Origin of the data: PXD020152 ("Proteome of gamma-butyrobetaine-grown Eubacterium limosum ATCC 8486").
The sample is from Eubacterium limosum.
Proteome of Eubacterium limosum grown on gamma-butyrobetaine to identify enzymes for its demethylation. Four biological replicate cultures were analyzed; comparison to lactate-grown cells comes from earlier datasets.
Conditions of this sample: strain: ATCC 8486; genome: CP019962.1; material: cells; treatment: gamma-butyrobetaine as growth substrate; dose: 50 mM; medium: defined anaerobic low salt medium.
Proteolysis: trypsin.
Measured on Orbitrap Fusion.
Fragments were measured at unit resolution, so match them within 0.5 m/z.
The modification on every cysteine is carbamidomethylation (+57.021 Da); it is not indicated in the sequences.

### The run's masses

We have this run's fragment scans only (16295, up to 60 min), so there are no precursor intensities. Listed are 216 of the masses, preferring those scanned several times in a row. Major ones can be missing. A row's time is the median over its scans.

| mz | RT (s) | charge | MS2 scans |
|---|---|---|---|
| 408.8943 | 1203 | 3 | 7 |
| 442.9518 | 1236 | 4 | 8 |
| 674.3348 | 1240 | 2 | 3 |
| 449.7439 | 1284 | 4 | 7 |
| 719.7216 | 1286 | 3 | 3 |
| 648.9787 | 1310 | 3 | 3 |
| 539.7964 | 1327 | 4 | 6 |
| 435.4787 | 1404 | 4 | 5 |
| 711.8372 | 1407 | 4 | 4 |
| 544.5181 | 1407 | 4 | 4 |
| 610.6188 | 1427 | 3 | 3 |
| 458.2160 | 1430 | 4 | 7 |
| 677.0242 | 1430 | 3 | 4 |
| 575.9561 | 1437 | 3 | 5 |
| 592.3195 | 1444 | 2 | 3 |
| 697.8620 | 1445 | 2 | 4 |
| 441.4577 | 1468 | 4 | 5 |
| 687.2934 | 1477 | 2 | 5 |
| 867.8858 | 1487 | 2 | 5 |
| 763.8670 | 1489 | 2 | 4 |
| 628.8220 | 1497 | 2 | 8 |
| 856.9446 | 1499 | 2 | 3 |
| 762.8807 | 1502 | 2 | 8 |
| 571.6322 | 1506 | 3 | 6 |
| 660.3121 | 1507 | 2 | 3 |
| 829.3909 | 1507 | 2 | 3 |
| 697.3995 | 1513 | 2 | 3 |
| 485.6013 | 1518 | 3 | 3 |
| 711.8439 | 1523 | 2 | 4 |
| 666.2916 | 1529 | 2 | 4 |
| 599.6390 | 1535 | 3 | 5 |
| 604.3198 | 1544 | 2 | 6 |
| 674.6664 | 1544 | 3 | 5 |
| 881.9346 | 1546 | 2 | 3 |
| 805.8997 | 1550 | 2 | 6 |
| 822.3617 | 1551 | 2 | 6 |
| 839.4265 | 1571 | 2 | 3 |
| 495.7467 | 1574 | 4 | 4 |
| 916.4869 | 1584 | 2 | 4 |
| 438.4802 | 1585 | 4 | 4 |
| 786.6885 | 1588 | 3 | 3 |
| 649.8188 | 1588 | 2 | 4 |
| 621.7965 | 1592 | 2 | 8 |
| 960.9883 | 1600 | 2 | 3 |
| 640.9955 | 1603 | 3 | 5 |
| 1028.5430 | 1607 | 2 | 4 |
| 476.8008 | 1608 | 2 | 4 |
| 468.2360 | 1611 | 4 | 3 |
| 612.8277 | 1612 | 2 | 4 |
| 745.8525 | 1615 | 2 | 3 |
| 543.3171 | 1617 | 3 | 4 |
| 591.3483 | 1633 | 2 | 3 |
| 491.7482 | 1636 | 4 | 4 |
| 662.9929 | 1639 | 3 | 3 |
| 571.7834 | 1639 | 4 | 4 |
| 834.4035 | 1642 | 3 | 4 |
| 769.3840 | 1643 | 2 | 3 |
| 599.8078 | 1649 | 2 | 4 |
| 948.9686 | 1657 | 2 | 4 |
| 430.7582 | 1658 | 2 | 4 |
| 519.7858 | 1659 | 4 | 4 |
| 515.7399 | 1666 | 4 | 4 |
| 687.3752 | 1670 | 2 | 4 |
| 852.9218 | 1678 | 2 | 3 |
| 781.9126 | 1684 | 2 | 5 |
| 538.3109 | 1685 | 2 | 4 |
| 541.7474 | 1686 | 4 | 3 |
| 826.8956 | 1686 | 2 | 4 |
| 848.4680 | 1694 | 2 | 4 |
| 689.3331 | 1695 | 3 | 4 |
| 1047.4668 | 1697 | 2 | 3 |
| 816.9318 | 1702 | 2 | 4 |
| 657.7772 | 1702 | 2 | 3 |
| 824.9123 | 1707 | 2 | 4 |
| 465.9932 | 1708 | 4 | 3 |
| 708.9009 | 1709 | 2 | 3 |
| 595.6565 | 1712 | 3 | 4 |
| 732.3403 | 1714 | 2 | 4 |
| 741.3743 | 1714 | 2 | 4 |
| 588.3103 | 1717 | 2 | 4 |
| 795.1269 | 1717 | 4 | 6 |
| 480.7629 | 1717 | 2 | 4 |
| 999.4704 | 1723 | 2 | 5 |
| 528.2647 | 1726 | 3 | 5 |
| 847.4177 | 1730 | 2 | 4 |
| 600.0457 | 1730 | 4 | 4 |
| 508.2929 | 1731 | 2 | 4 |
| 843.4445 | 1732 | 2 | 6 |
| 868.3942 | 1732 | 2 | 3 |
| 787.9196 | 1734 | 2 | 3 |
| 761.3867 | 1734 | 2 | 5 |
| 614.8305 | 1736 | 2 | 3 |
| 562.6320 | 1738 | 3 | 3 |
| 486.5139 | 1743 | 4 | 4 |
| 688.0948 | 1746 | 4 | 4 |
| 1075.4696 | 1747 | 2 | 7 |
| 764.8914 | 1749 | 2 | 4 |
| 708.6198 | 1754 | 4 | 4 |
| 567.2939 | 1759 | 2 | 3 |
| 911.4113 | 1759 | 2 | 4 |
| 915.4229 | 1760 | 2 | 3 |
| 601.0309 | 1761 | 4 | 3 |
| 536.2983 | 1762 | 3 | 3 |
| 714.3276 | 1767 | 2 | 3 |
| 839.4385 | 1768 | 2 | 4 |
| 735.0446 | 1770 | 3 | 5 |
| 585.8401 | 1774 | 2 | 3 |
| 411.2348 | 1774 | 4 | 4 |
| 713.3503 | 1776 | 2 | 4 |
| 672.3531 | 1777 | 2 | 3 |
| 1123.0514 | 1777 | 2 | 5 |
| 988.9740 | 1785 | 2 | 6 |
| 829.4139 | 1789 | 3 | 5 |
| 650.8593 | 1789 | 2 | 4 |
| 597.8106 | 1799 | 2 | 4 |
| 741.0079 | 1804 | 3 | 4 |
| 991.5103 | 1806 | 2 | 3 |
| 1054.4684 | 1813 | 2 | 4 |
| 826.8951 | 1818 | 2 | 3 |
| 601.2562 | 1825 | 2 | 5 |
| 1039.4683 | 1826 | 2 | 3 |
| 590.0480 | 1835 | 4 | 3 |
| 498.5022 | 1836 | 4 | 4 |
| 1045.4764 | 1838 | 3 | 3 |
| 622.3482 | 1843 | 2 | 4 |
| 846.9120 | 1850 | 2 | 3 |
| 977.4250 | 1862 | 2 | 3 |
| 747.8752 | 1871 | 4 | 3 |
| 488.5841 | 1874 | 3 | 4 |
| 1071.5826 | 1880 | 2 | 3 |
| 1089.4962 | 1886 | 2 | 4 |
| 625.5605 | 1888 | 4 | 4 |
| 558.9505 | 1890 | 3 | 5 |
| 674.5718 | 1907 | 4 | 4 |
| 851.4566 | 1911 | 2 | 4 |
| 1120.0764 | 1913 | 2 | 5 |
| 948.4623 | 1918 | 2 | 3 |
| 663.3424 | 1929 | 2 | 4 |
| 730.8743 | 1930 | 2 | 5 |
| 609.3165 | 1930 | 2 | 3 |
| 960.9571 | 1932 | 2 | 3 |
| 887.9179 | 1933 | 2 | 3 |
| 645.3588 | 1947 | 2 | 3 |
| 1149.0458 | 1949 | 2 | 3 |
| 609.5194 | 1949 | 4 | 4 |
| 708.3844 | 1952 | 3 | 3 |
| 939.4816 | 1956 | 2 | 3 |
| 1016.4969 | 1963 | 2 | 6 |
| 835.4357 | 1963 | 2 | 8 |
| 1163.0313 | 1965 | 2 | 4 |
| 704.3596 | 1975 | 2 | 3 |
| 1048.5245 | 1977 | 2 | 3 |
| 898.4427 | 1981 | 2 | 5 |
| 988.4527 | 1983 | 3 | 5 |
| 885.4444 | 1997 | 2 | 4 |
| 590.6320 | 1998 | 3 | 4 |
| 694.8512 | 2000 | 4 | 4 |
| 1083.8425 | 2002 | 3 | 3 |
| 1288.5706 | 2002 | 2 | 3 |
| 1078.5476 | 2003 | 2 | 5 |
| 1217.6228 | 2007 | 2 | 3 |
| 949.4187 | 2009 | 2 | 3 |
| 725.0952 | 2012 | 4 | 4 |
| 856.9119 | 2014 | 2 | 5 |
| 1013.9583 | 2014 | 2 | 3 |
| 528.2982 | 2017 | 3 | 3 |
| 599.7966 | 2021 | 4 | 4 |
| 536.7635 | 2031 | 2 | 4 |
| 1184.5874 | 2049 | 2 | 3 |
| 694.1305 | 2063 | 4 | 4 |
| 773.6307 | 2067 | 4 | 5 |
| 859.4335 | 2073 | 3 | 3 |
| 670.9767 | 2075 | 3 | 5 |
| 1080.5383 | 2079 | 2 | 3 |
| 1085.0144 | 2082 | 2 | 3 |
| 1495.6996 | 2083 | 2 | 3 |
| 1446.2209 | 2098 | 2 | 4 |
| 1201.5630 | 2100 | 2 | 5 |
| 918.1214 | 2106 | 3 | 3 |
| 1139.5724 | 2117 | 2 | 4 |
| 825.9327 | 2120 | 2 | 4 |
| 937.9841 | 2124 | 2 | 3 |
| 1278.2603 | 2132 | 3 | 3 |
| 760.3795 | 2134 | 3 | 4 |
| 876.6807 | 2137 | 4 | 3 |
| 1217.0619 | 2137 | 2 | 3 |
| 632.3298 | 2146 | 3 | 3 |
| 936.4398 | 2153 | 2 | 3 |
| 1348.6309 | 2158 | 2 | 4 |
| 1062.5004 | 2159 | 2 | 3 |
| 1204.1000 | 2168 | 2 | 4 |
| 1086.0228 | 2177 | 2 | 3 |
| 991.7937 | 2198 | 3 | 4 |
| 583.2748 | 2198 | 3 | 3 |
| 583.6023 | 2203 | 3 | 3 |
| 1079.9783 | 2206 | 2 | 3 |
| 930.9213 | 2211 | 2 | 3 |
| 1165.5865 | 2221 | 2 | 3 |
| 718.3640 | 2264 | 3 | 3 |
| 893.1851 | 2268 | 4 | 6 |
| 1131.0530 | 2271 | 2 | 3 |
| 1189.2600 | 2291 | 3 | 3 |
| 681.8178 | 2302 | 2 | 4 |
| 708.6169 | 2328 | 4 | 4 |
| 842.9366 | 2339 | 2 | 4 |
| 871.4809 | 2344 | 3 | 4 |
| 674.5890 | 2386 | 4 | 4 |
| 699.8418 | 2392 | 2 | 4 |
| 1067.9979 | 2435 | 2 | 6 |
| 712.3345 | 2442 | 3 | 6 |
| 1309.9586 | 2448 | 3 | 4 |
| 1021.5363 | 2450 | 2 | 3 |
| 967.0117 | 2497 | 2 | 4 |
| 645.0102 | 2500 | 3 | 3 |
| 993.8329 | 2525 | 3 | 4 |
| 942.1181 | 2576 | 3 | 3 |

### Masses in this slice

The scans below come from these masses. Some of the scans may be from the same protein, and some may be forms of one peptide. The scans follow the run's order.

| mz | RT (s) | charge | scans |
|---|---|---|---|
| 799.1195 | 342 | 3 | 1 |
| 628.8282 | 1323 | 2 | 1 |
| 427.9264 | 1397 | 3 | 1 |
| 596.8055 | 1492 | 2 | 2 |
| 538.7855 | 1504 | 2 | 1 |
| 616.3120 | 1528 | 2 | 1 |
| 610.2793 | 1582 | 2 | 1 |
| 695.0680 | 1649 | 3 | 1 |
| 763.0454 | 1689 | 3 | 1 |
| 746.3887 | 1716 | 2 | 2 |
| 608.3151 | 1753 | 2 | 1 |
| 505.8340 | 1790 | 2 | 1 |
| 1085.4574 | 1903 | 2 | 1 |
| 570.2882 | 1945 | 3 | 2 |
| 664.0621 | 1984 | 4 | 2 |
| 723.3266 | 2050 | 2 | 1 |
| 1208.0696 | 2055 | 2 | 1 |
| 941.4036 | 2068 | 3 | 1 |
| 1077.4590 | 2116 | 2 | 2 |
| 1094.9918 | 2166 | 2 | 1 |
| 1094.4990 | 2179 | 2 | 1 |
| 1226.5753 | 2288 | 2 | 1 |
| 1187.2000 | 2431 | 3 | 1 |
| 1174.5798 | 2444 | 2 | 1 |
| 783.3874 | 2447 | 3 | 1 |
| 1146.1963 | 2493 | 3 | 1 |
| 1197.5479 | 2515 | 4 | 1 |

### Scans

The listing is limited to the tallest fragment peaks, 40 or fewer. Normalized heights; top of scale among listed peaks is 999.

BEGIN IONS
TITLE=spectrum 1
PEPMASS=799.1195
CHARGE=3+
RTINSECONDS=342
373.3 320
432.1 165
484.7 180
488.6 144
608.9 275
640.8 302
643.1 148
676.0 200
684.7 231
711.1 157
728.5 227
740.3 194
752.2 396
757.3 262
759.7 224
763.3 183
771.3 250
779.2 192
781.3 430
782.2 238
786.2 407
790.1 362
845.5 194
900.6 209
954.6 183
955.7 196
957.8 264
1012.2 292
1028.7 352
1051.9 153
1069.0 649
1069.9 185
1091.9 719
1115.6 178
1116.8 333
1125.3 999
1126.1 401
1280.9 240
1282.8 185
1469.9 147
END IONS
First choice: NVTALNLEVVQVSAEDNILLIK
Conf.: 0.90
Fragment assignments: 373.3: y3 | 640.8: b12++ | 684.7: b13++ | 711.1: b14-H2O++ | 771.3: y14++ | 954.6: b9 | 955.7: b18++ | 957.8: y8 | 1012.2: b19++ | 1028.7: y9 | 1069.0: b20++ | 1091.9: y20++ | 1115.6: y10 | 1125.3: b21++ | 1280.9: b12

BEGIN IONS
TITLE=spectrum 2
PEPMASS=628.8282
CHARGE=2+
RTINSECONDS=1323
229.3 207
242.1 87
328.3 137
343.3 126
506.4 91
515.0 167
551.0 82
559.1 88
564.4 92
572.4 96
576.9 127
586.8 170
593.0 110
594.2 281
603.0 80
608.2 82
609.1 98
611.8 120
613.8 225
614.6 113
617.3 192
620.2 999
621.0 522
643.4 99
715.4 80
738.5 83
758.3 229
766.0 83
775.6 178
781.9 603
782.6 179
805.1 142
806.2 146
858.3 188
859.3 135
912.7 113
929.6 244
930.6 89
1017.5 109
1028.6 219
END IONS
First choice: VEVANTDANPVK
Conf.: 0.90
Fragment assignments: 229.3: b2 | 328.3: b3 | 343.3: y3 | 515.0: y10++ | 620.2: precursor-H2O++ | 643.4: y6 | 858.3: y8 | 929.6: y9 | 930.6: y9 isotope | 1028.6: y10

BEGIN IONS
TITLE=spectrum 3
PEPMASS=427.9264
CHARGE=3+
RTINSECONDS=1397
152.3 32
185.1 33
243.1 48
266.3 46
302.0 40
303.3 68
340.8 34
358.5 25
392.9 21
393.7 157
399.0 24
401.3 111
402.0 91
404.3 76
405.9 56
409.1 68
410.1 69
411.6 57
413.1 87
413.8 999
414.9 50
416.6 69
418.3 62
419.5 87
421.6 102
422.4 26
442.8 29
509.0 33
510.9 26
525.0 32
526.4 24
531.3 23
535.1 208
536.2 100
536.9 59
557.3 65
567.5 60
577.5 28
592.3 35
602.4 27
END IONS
First choice: LREPALALDKR
Conf.: 0.99
Fragment assignments: 303.3: y2 | 358.5: y6++ | 393.7: y7++ | 401.3: y3-NH3 | 418.3: y3 | 531.3: y4 | 567.5: b5 | 602.4: y5

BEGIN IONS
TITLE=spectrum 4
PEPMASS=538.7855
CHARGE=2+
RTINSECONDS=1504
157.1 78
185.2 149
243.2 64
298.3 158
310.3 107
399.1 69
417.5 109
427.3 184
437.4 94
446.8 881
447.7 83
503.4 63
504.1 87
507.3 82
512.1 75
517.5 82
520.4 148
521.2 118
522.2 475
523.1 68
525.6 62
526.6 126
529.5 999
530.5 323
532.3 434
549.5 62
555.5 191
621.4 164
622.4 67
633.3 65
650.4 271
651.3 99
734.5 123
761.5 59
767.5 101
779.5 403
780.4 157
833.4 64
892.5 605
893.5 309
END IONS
First choice: ALLEQPDYK
Conf.: 0.99
Fragment assignments: 157.1: a2 | 185.2: b2 | 298.3: b3 | 310.3: y2 | 427.3: b4 | 446.8: y7++ | 503.4: y8++ | 522.2: y4 | 523.1: y4 isotope | 529.5: precursor-H2O++ | 555.5: b5 | 633.3: y5-NH3 | 650.4: y5 | 651.3: y5 isotope | 761.5: y6-H2O | 767.5: b7 | 779.5: y6 | 780.4: y6 isotope | 892.5: y7 | 893.5: y7 isotope

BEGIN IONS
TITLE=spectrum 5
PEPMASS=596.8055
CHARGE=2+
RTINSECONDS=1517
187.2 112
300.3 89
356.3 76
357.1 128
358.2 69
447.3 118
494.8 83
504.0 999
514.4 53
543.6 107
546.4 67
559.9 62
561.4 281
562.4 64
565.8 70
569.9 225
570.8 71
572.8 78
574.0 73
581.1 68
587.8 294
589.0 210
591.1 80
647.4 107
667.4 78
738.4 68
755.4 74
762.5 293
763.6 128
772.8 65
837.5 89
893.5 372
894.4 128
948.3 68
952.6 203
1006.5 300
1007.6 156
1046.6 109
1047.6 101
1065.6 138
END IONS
First choice: SVLMDTVYHK
Conf.: 0.99
Fragment assignments: 187.2: b2 | 300.3: b3 | 447.3: y3 | 494.8: y8-H2O++ | 504.0: y8++ | 587.8: precursor-H2O++ | 647.4: y5 or b6 | 762.5: y6 | 763.6: y6 isotope | 893.5: y7 | 894.4: y7 isotope | 1006.5: y8 | 1007.6: y8 isotope | 1046.6: b9

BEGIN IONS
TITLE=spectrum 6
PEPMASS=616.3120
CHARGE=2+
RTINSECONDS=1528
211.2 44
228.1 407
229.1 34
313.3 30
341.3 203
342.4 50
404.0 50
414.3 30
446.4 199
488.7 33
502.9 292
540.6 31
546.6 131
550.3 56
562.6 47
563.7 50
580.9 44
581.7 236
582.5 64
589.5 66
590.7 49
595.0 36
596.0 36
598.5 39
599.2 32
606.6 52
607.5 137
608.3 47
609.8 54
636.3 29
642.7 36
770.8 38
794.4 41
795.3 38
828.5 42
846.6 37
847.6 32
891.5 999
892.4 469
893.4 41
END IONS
First choice: LNIPGM[Oxidation]SVCPK
Conf.: 0.99
Fragment assignments: 211.2: b2-NH3 | 228.1: b2 | 313.3: a3 | 341.3: b3 | 446.4: y8++ | 502.9: y9++ | 607.5: precursor-H2O++ | 794.4: y7 | 828.5: b8 | 891.5: y8 | 892.4: y8 isotope

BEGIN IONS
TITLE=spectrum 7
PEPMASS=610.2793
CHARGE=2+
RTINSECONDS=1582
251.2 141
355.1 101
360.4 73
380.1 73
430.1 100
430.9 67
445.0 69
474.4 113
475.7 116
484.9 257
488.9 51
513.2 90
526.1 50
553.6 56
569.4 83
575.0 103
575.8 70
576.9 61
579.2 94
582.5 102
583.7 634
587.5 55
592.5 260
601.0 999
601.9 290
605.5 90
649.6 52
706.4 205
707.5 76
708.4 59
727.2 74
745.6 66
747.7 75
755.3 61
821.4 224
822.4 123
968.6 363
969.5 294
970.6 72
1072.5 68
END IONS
First choice: unassigned

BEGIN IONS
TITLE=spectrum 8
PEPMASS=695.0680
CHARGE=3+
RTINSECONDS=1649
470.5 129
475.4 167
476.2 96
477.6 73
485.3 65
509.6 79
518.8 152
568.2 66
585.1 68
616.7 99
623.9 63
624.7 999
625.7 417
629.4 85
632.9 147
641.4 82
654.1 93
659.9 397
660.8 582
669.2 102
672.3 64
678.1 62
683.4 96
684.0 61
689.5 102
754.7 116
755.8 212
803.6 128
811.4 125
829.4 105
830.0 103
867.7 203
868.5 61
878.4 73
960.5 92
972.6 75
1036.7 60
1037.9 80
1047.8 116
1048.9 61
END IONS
First choice: VLHLLKDEVPHGVAVEVTK
Conf.: 0.99
Fragment assignments: 470.5: y9++ | 476.2: y4 | 518.8: y10++ | 568.2: y11++ | 623.9: y12-H2O++ | 624.7: y17+++ | 629.4: y6-NH3 | 641.4: b11++ | 660.8: b12-H2O++ | 754.7: y14++ or b14++ | 811.4: y15++ | 867.7: y16++ | 1036.7: y10 | 1047.8: b9 | 1048.9: b9 isotope

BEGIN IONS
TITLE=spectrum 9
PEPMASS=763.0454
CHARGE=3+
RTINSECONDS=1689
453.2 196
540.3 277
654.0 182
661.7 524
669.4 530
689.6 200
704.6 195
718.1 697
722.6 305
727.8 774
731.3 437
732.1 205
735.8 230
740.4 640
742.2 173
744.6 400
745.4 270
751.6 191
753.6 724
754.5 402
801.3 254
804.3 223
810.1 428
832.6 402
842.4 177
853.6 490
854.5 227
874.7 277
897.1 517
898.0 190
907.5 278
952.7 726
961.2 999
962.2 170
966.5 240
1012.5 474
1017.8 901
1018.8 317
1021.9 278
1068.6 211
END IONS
First choice: GPVIQETTAEHSAILAESYDR
Conf.: 0.99
Fragment assignments: 453.2: y3 | 540.3: y4 | 661.7: b13++ | 669.4: y5 | 718.1: b14++ | 731.3: y13++ | 740.4: y6 | 810.1: b16++ | 832.6: y15++ | 853.6: y7 | 854.5: y7 isotope | 874.7: b17++ | 897.1: y16++ | 961.2: y17++ | 966.5: y8 | 1017.8: y18++

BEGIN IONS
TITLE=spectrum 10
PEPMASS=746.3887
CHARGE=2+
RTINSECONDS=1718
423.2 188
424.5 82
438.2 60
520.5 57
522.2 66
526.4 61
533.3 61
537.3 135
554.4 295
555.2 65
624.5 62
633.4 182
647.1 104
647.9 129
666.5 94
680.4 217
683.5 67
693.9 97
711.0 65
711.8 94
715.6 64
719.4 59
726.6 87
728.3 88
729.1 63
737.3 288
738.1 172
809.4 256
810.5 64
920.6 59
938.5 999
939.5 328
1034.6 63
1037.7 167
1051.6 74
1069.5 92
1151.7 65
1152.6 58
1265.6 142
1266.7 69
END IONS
First choice: LLNNVEEGTVFEK
Conf.: 0.99
Fragment assignments: 423.2: y3 | 438.2: b4-NH3 | 522.2: y4 | 526.4: a5 | 537.3: b5-NH3 | 554.4: b5 | 555.2: b5 isotope | 624.5: y11-H2O++ | 633.4: y11++ | 680.4: y6 | 683.5: b6 | 737.3: precursor-H2O++ | 809.4: y7 | 810.5: y7 isotope | 938.5: y8 | 939.5: y8 isotope | 1037.7: y9 | 1051.6: b10-H2O | 1069.5: b10 | 1151.7: y10 | 1152.6: y10 isotope | 1265.6: y11 | 1266.7: y11 isotope

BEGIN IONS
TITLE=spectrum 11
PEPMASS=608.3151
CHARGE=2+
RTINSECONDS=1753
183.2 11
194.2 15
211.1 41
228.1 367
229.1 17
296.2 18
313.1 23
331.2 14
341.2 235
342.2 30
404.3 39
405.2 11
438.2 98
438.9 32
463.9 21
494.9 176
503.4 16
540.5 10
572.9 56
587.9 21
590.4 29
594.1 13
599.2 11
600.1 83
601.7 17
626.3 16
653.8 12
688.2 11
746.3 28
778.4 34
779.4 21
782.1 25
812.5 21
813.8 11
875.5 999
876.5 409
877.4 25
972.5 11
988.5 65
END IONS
Compared with scan 6, the neutral mass is about 15.99 Da lighter. Recurring here: scan 6's b2 and b3. Shifted by that mass, divided by the ion's charge: that scan's b8 to 812.5, y7 to 778.4, y8 to 875.5, y9++ to 494.9.
First choice: LNIPGMSVCPK
Conf.: 0.99
Fragment assignments: 211.1: b2-NH3 | 228.1: b2 | 313.1: a3 | 341.2: b3 | 404.3: y3 | 405.2: y3 isotope | 438.2: b4 or y8++ | 494.9: y9++ | 590.4: y5 | 600.1: precursor-NH3++ | 626.3: b6 | 778.4: y7 | 779.4: y7 isotope | 812.5: b8 | 875.5: y8 | 876.5: y8 isotope | 972.5: b9 | 988.5: y9

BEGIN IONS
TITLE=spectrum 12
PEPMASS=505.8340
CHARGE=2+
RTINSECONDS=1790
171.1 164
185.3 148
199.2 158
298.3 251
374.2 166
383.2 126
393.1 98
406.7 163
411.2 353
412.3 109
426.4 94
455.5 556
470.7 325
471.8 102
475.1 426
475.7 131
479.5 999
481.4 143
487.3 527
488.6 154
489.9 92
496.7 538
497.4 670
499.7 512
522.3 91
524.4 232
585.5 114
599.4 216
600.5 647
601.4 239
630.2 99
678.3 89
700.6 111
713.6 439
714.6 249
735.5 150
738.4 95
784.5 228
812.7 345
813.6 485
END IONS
First choice: TPVILIINK
Conf.: 0.50
Also possible: TPVLLIINK [0.50]
I/L variants: identical fragment masses.
Fragment assignments, assuming the first: 171.1: a2 | 199.2: b2 | 298.3: b3 | 374.2: y3 | 411.2: b4 | 412.3: b4 isotope | 455.5: y8++ | 487.3: y4 | 496.7: precursor-H2O++ | 524.4: b5 | 600.5: y5 | 601.4: y5 isotope | 713.6: y6 | 714.6: y6 isotope | 812.7: y7

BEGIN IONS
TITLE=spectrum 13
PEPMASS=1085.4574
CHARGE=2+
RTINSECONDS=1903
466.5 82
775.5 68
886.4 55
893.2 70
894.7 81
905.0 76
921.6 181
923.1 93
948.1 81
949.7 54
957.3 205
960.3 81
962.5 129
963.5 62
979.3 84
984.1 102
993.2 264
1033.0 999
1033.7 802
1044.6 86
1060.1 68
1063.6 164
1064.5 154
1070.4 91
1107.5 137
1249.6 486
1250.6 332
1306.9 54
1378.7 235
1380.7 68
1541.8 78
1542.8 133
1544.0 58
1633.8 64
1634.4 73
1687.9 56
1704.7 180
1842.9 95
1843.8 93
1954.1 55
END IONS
First choice: DAAAGENYEWTDM[Oxidation]YATFAK
Conf.: 0.99
Fragment assignments: 466.5: y4 | 775.5: b8-NH3 | 893.2: y14++ | 921.6: b9 or y15++ | 948.1: y16-H2O++ | 957.3: y16++ | 962.5: y8 | 963.5: y8 isotope | 1063.6: y9 | 1107.5: b10 | 1249.6: y10 | 1250.6: y10 isotope | 1378.7: y11 | 1541.8: y12 | 1633.8: b14 | 1687.9: b15-NH3 | 1704.7: b15

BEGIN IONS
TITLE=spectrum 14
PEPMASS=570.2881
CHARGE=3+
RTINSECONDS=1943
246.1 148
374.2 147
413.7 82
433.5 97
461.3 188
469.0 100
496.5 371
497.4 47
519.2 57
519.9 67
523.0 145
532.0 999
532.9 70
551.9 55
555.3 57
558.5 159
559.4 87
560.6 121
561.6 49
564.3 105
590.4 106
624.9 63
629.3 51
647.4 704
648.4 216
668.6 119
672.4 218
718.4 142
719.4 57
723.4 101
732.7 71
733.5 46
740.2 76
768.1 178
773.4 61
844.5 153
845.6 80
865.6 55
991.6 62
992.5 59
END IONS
First choice: TETNLLTAFAGESQAR
Conf.: 0.99
Fragment assignments: 246.1: y2 | 374.2: y3 | 413.7: b8-H2O++ | 433.5: y8++ | 461.3: y4 | 469.0: y9++ | 496.5: b9++ | 519.2: y10++ | 523.0: b10-H2O++ | 532.0: b10++ | 560.6: b11++ | 564.3: precursor-H2O+++ | 590.4: y5 | 624.9: b12++ | 629.3: y6-H2O | 647.4: y6 | 648.4: y6 isotope | 668.6: b13++ | 672.4: b6 | 718.4: y7 | 719.4: y7 isotope | 723.4: b14-H2O++ | 740.2: y14++ | 768.1: b15++ | 773.4: b7 | 844.5: b8 | 845.6: b8 isotope | 865.6: y8 | 991.6: b9

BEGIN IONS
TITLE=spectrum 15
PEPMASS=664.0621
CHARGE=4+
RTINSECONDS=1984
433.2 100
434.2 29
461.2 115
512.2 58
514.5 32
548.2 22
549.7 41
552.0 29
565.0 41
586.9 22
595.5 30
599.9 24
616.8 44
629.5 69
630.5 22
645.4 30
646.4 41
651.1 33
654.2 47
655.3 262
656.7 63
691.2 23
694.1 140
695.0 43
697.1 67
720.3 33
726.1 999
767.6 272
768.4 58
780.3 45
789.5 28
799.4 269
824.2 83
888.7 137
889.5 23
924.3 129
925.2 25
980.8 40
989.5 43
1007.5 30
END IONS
First choice: EEGYSQIAELFEETATNEKEHAK
Conf.: 0.99
Fragment assignments: 461.2: b4-H2O | 548.2: b5-H2O | 629.5: y11++ | 694.1: y12++ | 726.1: y19+++ | 767.6: y13++ | 799.4: y21+++ | 824.2: y14++ | 888.7: y15++ | 924.3: y16++ | 989.5: b9-H2O | 1007.5: b9

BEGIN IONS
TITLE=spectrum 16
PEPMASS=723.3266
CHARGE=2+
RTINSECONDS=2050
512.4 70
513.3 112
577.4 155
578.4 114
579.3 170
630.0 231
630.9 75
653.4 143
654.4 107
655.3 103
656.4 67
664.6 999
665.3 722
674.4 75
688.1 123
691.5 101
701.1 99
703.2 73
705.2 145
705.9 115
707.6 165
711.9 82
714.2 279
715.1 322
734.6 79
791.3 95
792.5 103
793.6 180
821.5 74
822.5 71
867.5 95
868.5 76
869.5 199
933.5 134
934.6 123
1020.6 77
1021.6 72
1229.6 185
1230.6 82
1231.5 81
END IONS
First choice: TSGADFQILSEN[Deamidated]Y
Conf.: 0.20
Also possible: TSGADFQ[Deamidated]ILSENY [0.05]
Localization is not certain.
Fragment assignments, assuming the first: 513.3: y4 | 579.3: b6 | 714.2: precursor-H2O++ | 792.5: a8 | 867.5: y7 | 933.5: b9 | 1020.6: b10

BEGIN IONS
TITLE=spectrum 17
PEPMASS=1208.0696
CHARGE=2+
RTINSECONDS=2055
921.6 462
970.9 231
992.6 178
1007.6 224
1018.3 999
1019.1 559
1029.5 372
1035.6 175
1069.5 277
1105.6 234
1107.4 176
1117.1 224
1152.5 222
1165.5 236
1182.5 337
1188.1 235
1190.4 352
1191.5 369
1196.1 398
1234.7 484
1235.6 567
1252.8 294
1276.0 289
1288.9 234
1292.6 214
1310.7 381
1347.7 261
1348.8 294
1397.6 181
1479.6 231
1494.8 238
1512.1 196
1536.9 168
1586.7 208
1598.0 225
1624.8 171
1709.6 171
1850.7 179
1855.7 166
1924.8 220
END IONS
First choice: AREEGYSQIAELFEETATNEK
Conf.: 0.90
Fragment assignments: 921.6: y8 or b8 | 1105.6: b10 | 1234.7: b11 | 1292.6: y11-H2O | 1310.7: y11 | 1347.7: b12 | 1494.8: y13 or b13

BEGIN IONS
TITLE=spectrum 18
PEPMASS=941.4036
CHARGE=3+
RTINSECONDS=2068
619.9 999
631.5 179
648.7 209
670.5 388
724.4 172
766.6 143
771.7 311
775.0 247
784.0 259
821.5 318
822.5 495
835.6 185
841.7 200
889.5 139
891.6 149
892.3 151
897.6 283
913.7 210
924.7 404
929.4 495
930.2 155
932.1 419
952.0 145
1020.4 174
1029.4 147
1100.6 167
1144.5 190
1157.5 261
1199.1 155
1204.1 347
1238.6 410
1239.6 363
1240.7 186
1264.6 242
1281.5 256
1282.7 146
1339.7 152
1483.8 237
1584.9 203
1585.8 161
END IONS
First choice: DYSGSVEWDEITTTPEDMTFDQQK
Conf.: 0.90
Fragment assignments: 619.9: y10++ | 670.5: y11++ | 766.6: y6 | 771.7: y13++ | 784.0: b14-H2O++ | 841.7: b15++ | 897.6: y7 | 924.7: b8 | 1029.4: b18++ | 1157.5: y19++ | 1238.6: y10 | 1239.6: y10 isotope | 1281.5: b11 | 1282.7: b11 isotope | 1339.7: y11 | 1483.8: b13 | 1584.9: b14 | 1585.8: b14 isotope

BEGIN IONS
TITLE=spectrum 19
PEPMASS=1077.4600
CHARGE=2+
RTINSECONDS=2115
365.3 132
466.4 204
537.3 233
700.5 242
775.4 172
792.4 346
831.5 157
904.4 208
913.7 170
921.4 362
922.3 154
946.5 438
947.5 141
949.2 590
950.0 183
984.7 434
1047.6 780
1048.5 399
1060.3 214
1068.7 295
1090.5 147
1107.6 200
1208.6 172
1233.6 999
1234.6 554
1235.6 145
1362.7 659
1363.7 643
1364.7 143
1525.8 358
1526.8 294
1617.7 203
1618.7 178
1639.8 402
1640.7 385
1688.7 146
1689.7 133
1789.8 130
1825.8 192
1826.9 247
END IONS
Relative to scan 13, this peptide measures about 15.99 Da lighter. Recurring here: scan 13's b10 and y4. Moved by the same mass: scan 13's b14 to 1617.7, b15 to 1688.7, y8 to 946.5, y9 to 1047.6, y10 to 1233.6.
First choice: DAAAGENYEWTDMYATFAK
Conf.: 0.99
Fragment assignments: 365.3: y3 | 466.4: y4 | 537.3: y5 | 700.5: y6 | 775.4: b8-NH3 | 792.4: b8 | 831.5: y7 | 904.4: b9-NH3 | 913.7: y15++ | 921.4: b9 | 922.3: b9 isotope | 946.5: y8 | 947.5: y8 isotope | 949.2: y16++ | 984.7: y17++ | 1047.6: y9 | 1048.5: y9 isotope | 1068.7: precursor-H2O++ | 1090.5: b10-NH3 | 1107.6: b10 | 1208.6: b11 | 1233.6: y10 | 1234.6: y10 isotope | 1362.7: y11 | 1363.7: y11 isotope | 1525.8: y12 | 1526.8: y12 isotope | 1617.7: b14 | 1618.7: b14 isotope | 1639.8: y13 | 1640.7: y13 isotope | 1688.7: b15 | 1689.7: b15 isotope | 1789.8: b16 | 1825.8: y15 | 1826.9: y15 isotope

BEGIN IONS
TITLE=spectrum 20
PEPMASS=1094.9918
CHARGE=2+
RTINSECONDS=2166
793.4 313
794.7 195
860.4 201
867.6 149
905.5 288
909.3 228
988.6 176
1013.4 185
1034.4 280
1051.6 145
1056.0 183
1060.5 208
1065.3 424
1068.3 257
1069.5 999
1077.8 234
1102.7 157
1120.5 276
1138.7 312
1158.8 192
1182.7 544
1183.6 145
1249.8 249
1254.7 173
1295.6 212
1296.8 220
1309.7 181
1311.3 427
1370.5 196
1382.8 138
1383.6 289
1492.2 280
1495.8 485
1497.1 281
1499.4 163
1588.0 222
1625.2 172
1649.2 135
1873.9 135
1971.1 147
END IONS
First choice: EEGYSQIAELFEETATN[Deamidated]EK
Conf.: 0.80
Fragment assignments: 793.4: y7 | 860.4: b8-H2O | 905.5: y8-NH3 | 1069.5: y9 | 1120.5: b10 | 1182.7: y10 | 1183.6: y10 isotope | 1311.3: y11 | 1382.8: y12 | 1495.8: y13 | 1873.9: y16

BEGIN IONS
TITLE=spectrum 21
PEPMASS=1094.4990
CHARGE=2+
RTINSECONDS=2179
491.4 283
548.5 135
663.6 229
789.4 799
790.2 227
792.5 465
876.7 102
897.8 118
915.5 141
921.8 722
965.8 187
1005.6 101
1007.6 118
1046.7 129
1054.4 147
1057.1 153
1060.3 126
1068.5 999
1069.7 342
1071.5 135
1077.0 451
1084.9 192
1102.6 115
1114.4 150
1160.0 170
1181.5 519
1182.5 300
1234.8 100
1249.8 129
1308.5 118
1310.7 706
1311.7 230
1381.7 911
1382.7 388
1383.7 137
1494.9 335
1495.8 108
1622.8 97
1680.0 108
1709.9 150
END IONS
First choice: EEGYSQIAELFEETATNEK
Conf.: 0.99
Fragment assignments: 491.4: y4 | 663.6: y6 | 789.4: b7-H2O | 790.2: b7-H2O isotope | 792.5: y7 | 921.8: y8 | 965.8: y17++ | 1007.6: b9 | 1068.5: y9 | 1069.7: y9 isotope | 1102.6: b10-H2O | 1181.5: y10 | 1182.5: y10 isotope | 1249.8: b11-H2O | 1310.7: y11 | 1311.7: y11 isotope | 1381.7: y12 | 1382.7: y12 isotope | 1494.9: y13 | 1495.8: y13 isotope | 1622.8: y14 | 1680.0: b15-H2O | 1709.9: y15

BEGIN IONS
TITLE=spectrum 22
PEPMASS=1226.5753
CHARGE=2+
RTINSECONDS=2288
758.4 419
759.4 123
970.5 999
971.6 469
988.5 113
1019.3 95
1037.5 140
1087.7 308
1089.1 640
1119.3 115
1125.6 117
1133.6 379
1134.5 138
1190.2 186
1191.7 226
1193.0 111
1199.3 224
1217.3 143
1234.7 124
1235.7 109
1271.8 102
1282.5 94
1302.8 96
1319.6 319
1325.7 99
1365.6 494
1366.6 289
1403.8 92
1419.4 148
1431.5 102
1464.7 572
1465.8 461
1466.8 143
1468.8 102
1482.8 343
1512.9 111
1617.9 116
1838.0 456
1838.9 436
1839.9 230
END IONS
First choice: SGMPELPLYVMTYPDPIDEER
Conf.: 0.90
Fragment assignments: 758.4: y6 | 759.4: y6 isotope | 970.5: y8 | 971.6: y8 isotope | 988.5: b9 | 1087.7: b10 | 1089.1: y18++ | 1133.6: y9 | 1134.5: y9 isotope | 1234.7: y10 | 1235.7: y10 isotope | 1319.6: b12 | 1365.6: y11 | 1366.6: y11 isotope | 1464.7: y12 | 1465.8: y12 isotope | 1482.8: b13 | 1838.0: y15 | 1838.9: y15 isotope

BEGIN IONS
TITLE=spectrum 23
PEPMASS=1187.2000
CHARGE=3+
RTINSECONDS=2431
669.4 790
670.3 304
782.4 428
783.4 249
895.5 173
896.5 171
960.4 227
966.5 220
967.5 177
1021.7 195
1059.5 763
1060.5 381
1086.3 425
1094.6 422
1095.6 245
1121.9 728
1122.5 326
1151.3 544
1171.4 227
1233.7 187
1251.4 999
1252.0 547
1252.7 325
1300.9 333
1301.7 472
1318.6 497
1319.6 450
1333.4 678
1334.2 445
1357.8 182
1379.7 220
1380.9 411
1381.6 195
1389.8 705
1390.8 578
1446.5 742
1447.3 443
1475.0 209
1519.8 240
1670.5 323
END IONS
First choice: IGSSEDEEIVCVAENDSCSVDAVQALLGCTFGK
Conf.: 0.90
Fragment assignments: 669.4: y6 | 670.3: y6 isotope | 782.4: y7 | 783.4: y7 isotope | 895.5: y8 | 960.4: b9 | 966.5: y9 | 1021.7: y19++ | 1059.5: b10 | 1060.5: b10 isotope | 1086.3: y20++ | 1094.6: y10 | 1095.6: y10 isotope | 1121.9: y21++ | 1171.4: y22++ | 1233.7: b23++ | 1251.4: y23++ | 1300.9: y24++ | 1318.6: b12 | 1319.6: b12 isotope | 1333.4: b25++ | 1379.7: y13 | 1380.9: b26-H2O++ | 1389.8: b26++ | 1446.5: b27++ | 1475.0: b28++

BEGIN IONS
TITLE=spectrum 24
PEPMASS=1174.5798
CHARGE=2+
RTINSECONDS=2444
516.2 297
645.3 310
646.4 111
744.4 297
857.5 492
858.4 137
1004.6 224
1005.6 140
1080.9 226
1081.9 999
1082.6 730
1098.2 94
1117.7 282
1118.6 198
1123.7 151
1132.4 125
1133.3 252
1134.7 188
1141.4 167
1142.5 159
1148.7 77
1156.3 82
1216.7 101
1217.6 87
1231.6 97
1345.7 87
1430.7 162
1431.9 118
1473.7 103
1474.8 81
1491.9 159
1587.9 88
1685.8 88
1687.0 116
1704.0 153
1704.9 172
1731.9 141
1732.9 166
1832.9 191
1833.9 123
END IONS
First choice: SAEDTISDVDVVLFLVEPEDR
Conf.: 0.90
Fragment assignments: 516.2: y4 | 645.3: y5 | 646.4: y5 isotope | 744.4: y6 | 857.5: y7 | 858.4: y7 isotope | 1004.6: y8 | 1005.6: y8 isotope | 1117.7: y9 | 1118.6: y9 isotope | 1132.4: b11 | 1216.7: y10 | 1217.6: y10 isotope | 1231.6: b12 | 1430.7: y12 | 1431.9: y12 isotope | 1473.7: b14-H2O | 1474.8: b14-H2O isotope | 1491.9: b14 | 1685.8: b16-H2O | 1704.0: b16 | 1704.9: b16 isotope | 1731.9: y15 | 1732.9: y15 isotope | 1832.9: b17 | 1833.9: b17 isotope

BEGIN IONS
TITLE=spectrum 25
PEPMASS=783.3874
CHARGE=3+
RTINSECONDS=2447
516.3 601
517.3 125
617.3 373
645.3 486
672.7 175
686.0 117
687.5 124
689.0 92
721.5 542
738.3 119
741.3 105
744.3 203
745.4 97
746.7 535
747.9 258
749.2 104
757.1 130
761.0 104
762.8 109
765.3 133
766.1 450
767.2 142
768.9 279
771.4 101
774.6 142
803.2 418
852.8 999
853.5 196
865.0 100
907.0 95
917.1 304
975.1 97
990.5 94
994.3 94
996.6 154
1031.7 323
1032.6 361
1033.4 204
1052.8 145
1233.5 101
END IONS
Same neutral mass as scan 24, in a different charge state and at about the same time. The peaks in common include that scan's y4, y5 and y6.
First choice: SAEDTISDVDVVLFLVEPEDR
Conf.: 0.90
Fragment assignments: 516.3: y4 | 617.3: b6 | 645.3: y5 | 672.7: b13++ | 744.3: y6 | 745.4: y6 isotope | 746.7: b14++ | 803.2: b15++ | 852.8: b16++ | 917.1: b17++

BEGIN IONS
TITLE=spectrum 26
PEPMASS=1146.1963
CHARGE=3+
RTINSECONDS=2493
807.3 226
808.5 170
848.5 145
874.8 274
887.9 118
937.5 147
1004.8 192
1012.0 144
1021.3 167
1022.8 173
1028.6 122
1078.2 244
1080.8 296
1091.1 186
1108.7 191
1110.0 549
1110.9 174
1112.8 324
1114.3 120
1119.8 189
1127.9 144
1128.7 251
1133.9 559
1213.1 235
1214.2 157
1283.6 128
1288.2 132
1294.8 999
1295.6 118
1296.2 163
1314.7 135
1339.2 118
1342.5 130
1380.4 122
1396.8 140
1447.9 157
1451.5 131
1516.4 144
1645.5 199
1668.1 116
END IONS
First choice: LYEITDIYN[Deamidated]GVLSAIENEECTAESMEEALK selected as M+1
Conf.: 0.30
Also possible: LYEITDIYNGVLSAIEN[Deamidated]EECTAESMEEALK selected as M+1 [0.25]
Fragment assignments, assuming the first: 807.3: y7 | 848.5: b7 | 1021.3: y18++ | 1108.7: y10 | 1213.1: y22++ | 1294.8: y23++ | 1645.5: b29++

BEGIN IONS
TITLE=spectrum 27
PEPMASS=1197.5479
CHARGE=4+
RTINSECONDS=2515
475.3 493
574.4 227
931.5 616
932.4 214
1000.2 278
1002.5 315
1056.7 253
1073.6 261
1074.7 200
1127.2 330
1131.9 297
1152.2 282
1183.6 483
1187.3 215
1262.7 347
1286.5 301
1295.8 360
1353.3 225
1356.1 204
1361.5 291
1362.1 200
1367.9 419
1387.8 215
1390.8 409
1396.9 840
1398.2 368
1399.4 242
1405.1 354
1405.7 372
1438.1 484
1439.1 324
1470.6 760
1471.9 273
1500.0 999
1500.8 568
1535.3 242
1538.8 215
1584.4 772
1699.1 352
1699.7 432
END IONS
First choice: no peptide assigned

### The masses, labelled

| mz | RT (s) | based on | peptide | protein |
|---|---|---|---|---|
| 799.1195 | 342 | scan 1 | NVTALNLEVVQVSAEDNILLIK | rplC |
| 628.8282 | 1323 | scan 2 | VEVANTDANPVK | Uncharacterized protein (A0AAC9QSZ7) |
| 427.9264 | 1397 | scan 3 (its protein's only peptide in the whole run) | LREPALALDKR | Uroporphyrinogen decarboxylase (URO-D) domain-containing protein (A0AAC9QTY9) (rests on one peptide) |
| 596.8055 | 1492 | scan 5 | SVLMDTVYHK | N-acetyltransferase (A0AAC9W4M4) |
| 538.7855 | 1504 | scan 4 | ALLEQPDYK | N-acetyltransferase (A0AAC9W4M4) |
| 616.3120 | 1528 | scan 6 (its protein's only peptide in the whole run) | LNIPGM[Oxidation]SVCPK | rpmF (rests on one peptide) |
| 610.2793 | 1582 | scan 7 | unlabelled | - |
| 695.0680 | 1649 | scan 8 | VLHLLKDEVPHGVAVEVTK | era |
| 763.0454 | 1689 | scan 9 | GPVIQETTAEHSAILAESYDR | Uncharacterized protein (A0AAC9QSZ7) |
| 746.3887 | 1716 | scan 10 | LLNNVEEGTVFEK | Rubrerythrin family protein (A0AAC9QTN9) |
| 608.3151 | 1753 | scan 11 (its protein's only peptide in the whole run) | LNIPGMSVCPK | rpmF (rests on one peptide) |
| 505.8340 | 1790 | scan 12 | TPVILIINK (I or L uncertain) | era |
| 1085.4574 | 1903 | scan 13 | DAAAGENYEWTDM[Oxidation]YATFAK | Rubrerythrin family protein (A0AAC9QTN9) |
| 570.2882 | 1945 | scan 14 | TETNLLTAFAGESQAR | Rubrerythrin family protein (A0AAC9QTN9) |
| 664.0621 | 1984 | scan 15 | EEGYSQIAELFEETATNEKEHAK | Rubrerythrin family protein (A0AAC9QTN9) |
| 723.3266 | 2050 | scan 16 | TSGADFQILSEN[Deamidated]Y (only a guess) | Rubrerythrin family protein (A0AAC9QTN9), if the peptide is right |
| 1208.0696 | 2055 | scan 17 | AREEGYSQIAELFEETATNEK | Rubrerythrin family protein (A0AAC9QTN9) |
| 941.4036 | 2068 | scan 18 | DYSGSVEWDEITTTPEDMTFDQQK | Uncharacterized protein (A0AAC9QSZ7) |
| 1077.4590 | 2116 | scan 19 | DAAAGENYEWTDMYATFAK | Rubrerythrin family protein (A0AAC9QTN9) |
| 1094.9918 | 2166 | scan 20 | EEGYSQIAELFEETATN[Deamidated]EK (uncertain) | Rubrerythrin family protein (A0AAC9QTN9), if the peptide is right |
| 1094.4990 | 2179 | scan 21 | EEGYSQIAELFEETATNEK | Rubrerythrin family protein (A0AAC9QTN9) |
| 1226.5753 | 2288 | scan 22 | SGMPELPLYVMTYPDPIDEER | N-acetyltransferase (A0AAC9W4M4) |
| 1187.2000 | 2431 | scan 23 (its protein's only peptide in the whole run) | IGSSEDEEIVCVAENDSCSVDAVQALLGCTFGK | FmdE family protein (A0ABT5UMM4) (rests on one peptide) |
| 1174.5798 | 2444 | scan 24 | SAEDTISDVDVVLFLVEPEDR | era |
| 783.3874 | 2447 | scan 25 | SAEDTISDVDVVLFLVEPEDR | era |
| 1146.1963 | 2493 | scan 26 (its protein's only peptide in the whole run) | LYEITDIYN[Deamidated]GVLSAIENEECTAESMEEALK selected as M+1 (only a guess) | Siphovirus Gp157 family protein (A0AAC9W3H2), if the peptide is right (rests on one peptide) |
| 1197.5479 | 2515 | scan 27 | unlabelled | - |

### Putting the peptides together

- Scans 2, 9 and 18: 3 peptides of Uncharacterized protein (B2M23_05350, A0AAC9QSZ7). These scans cover residues 52-75, 91-111 and 277-288 of its 294 residues.
- Scans 4, 5 and 22: 3 peptides of N-acetyltransferase (B2M23_18050, A0AAC9W4M4). These scans cover residues 40-48, 142-162 and 168-177 of its 181 residues.
- Scans 8, 12, 24 and 25: 3 peptides of GTPase Era (era, A0AAC9QXW8). These scans cover residues 85-105, 122-130 and 206-224 of its 304 residues.
- Scans 10, 13, 14, 15, 17, 19 and 21: 6 peptides of Rubrerythrin family protein (B2M23_07400, A0AAC9QTN9). These scans cover residues 8-23, 33-57, 77-95 and 126-138 of its 179 residues. Scans 16 and 20 may belong here too.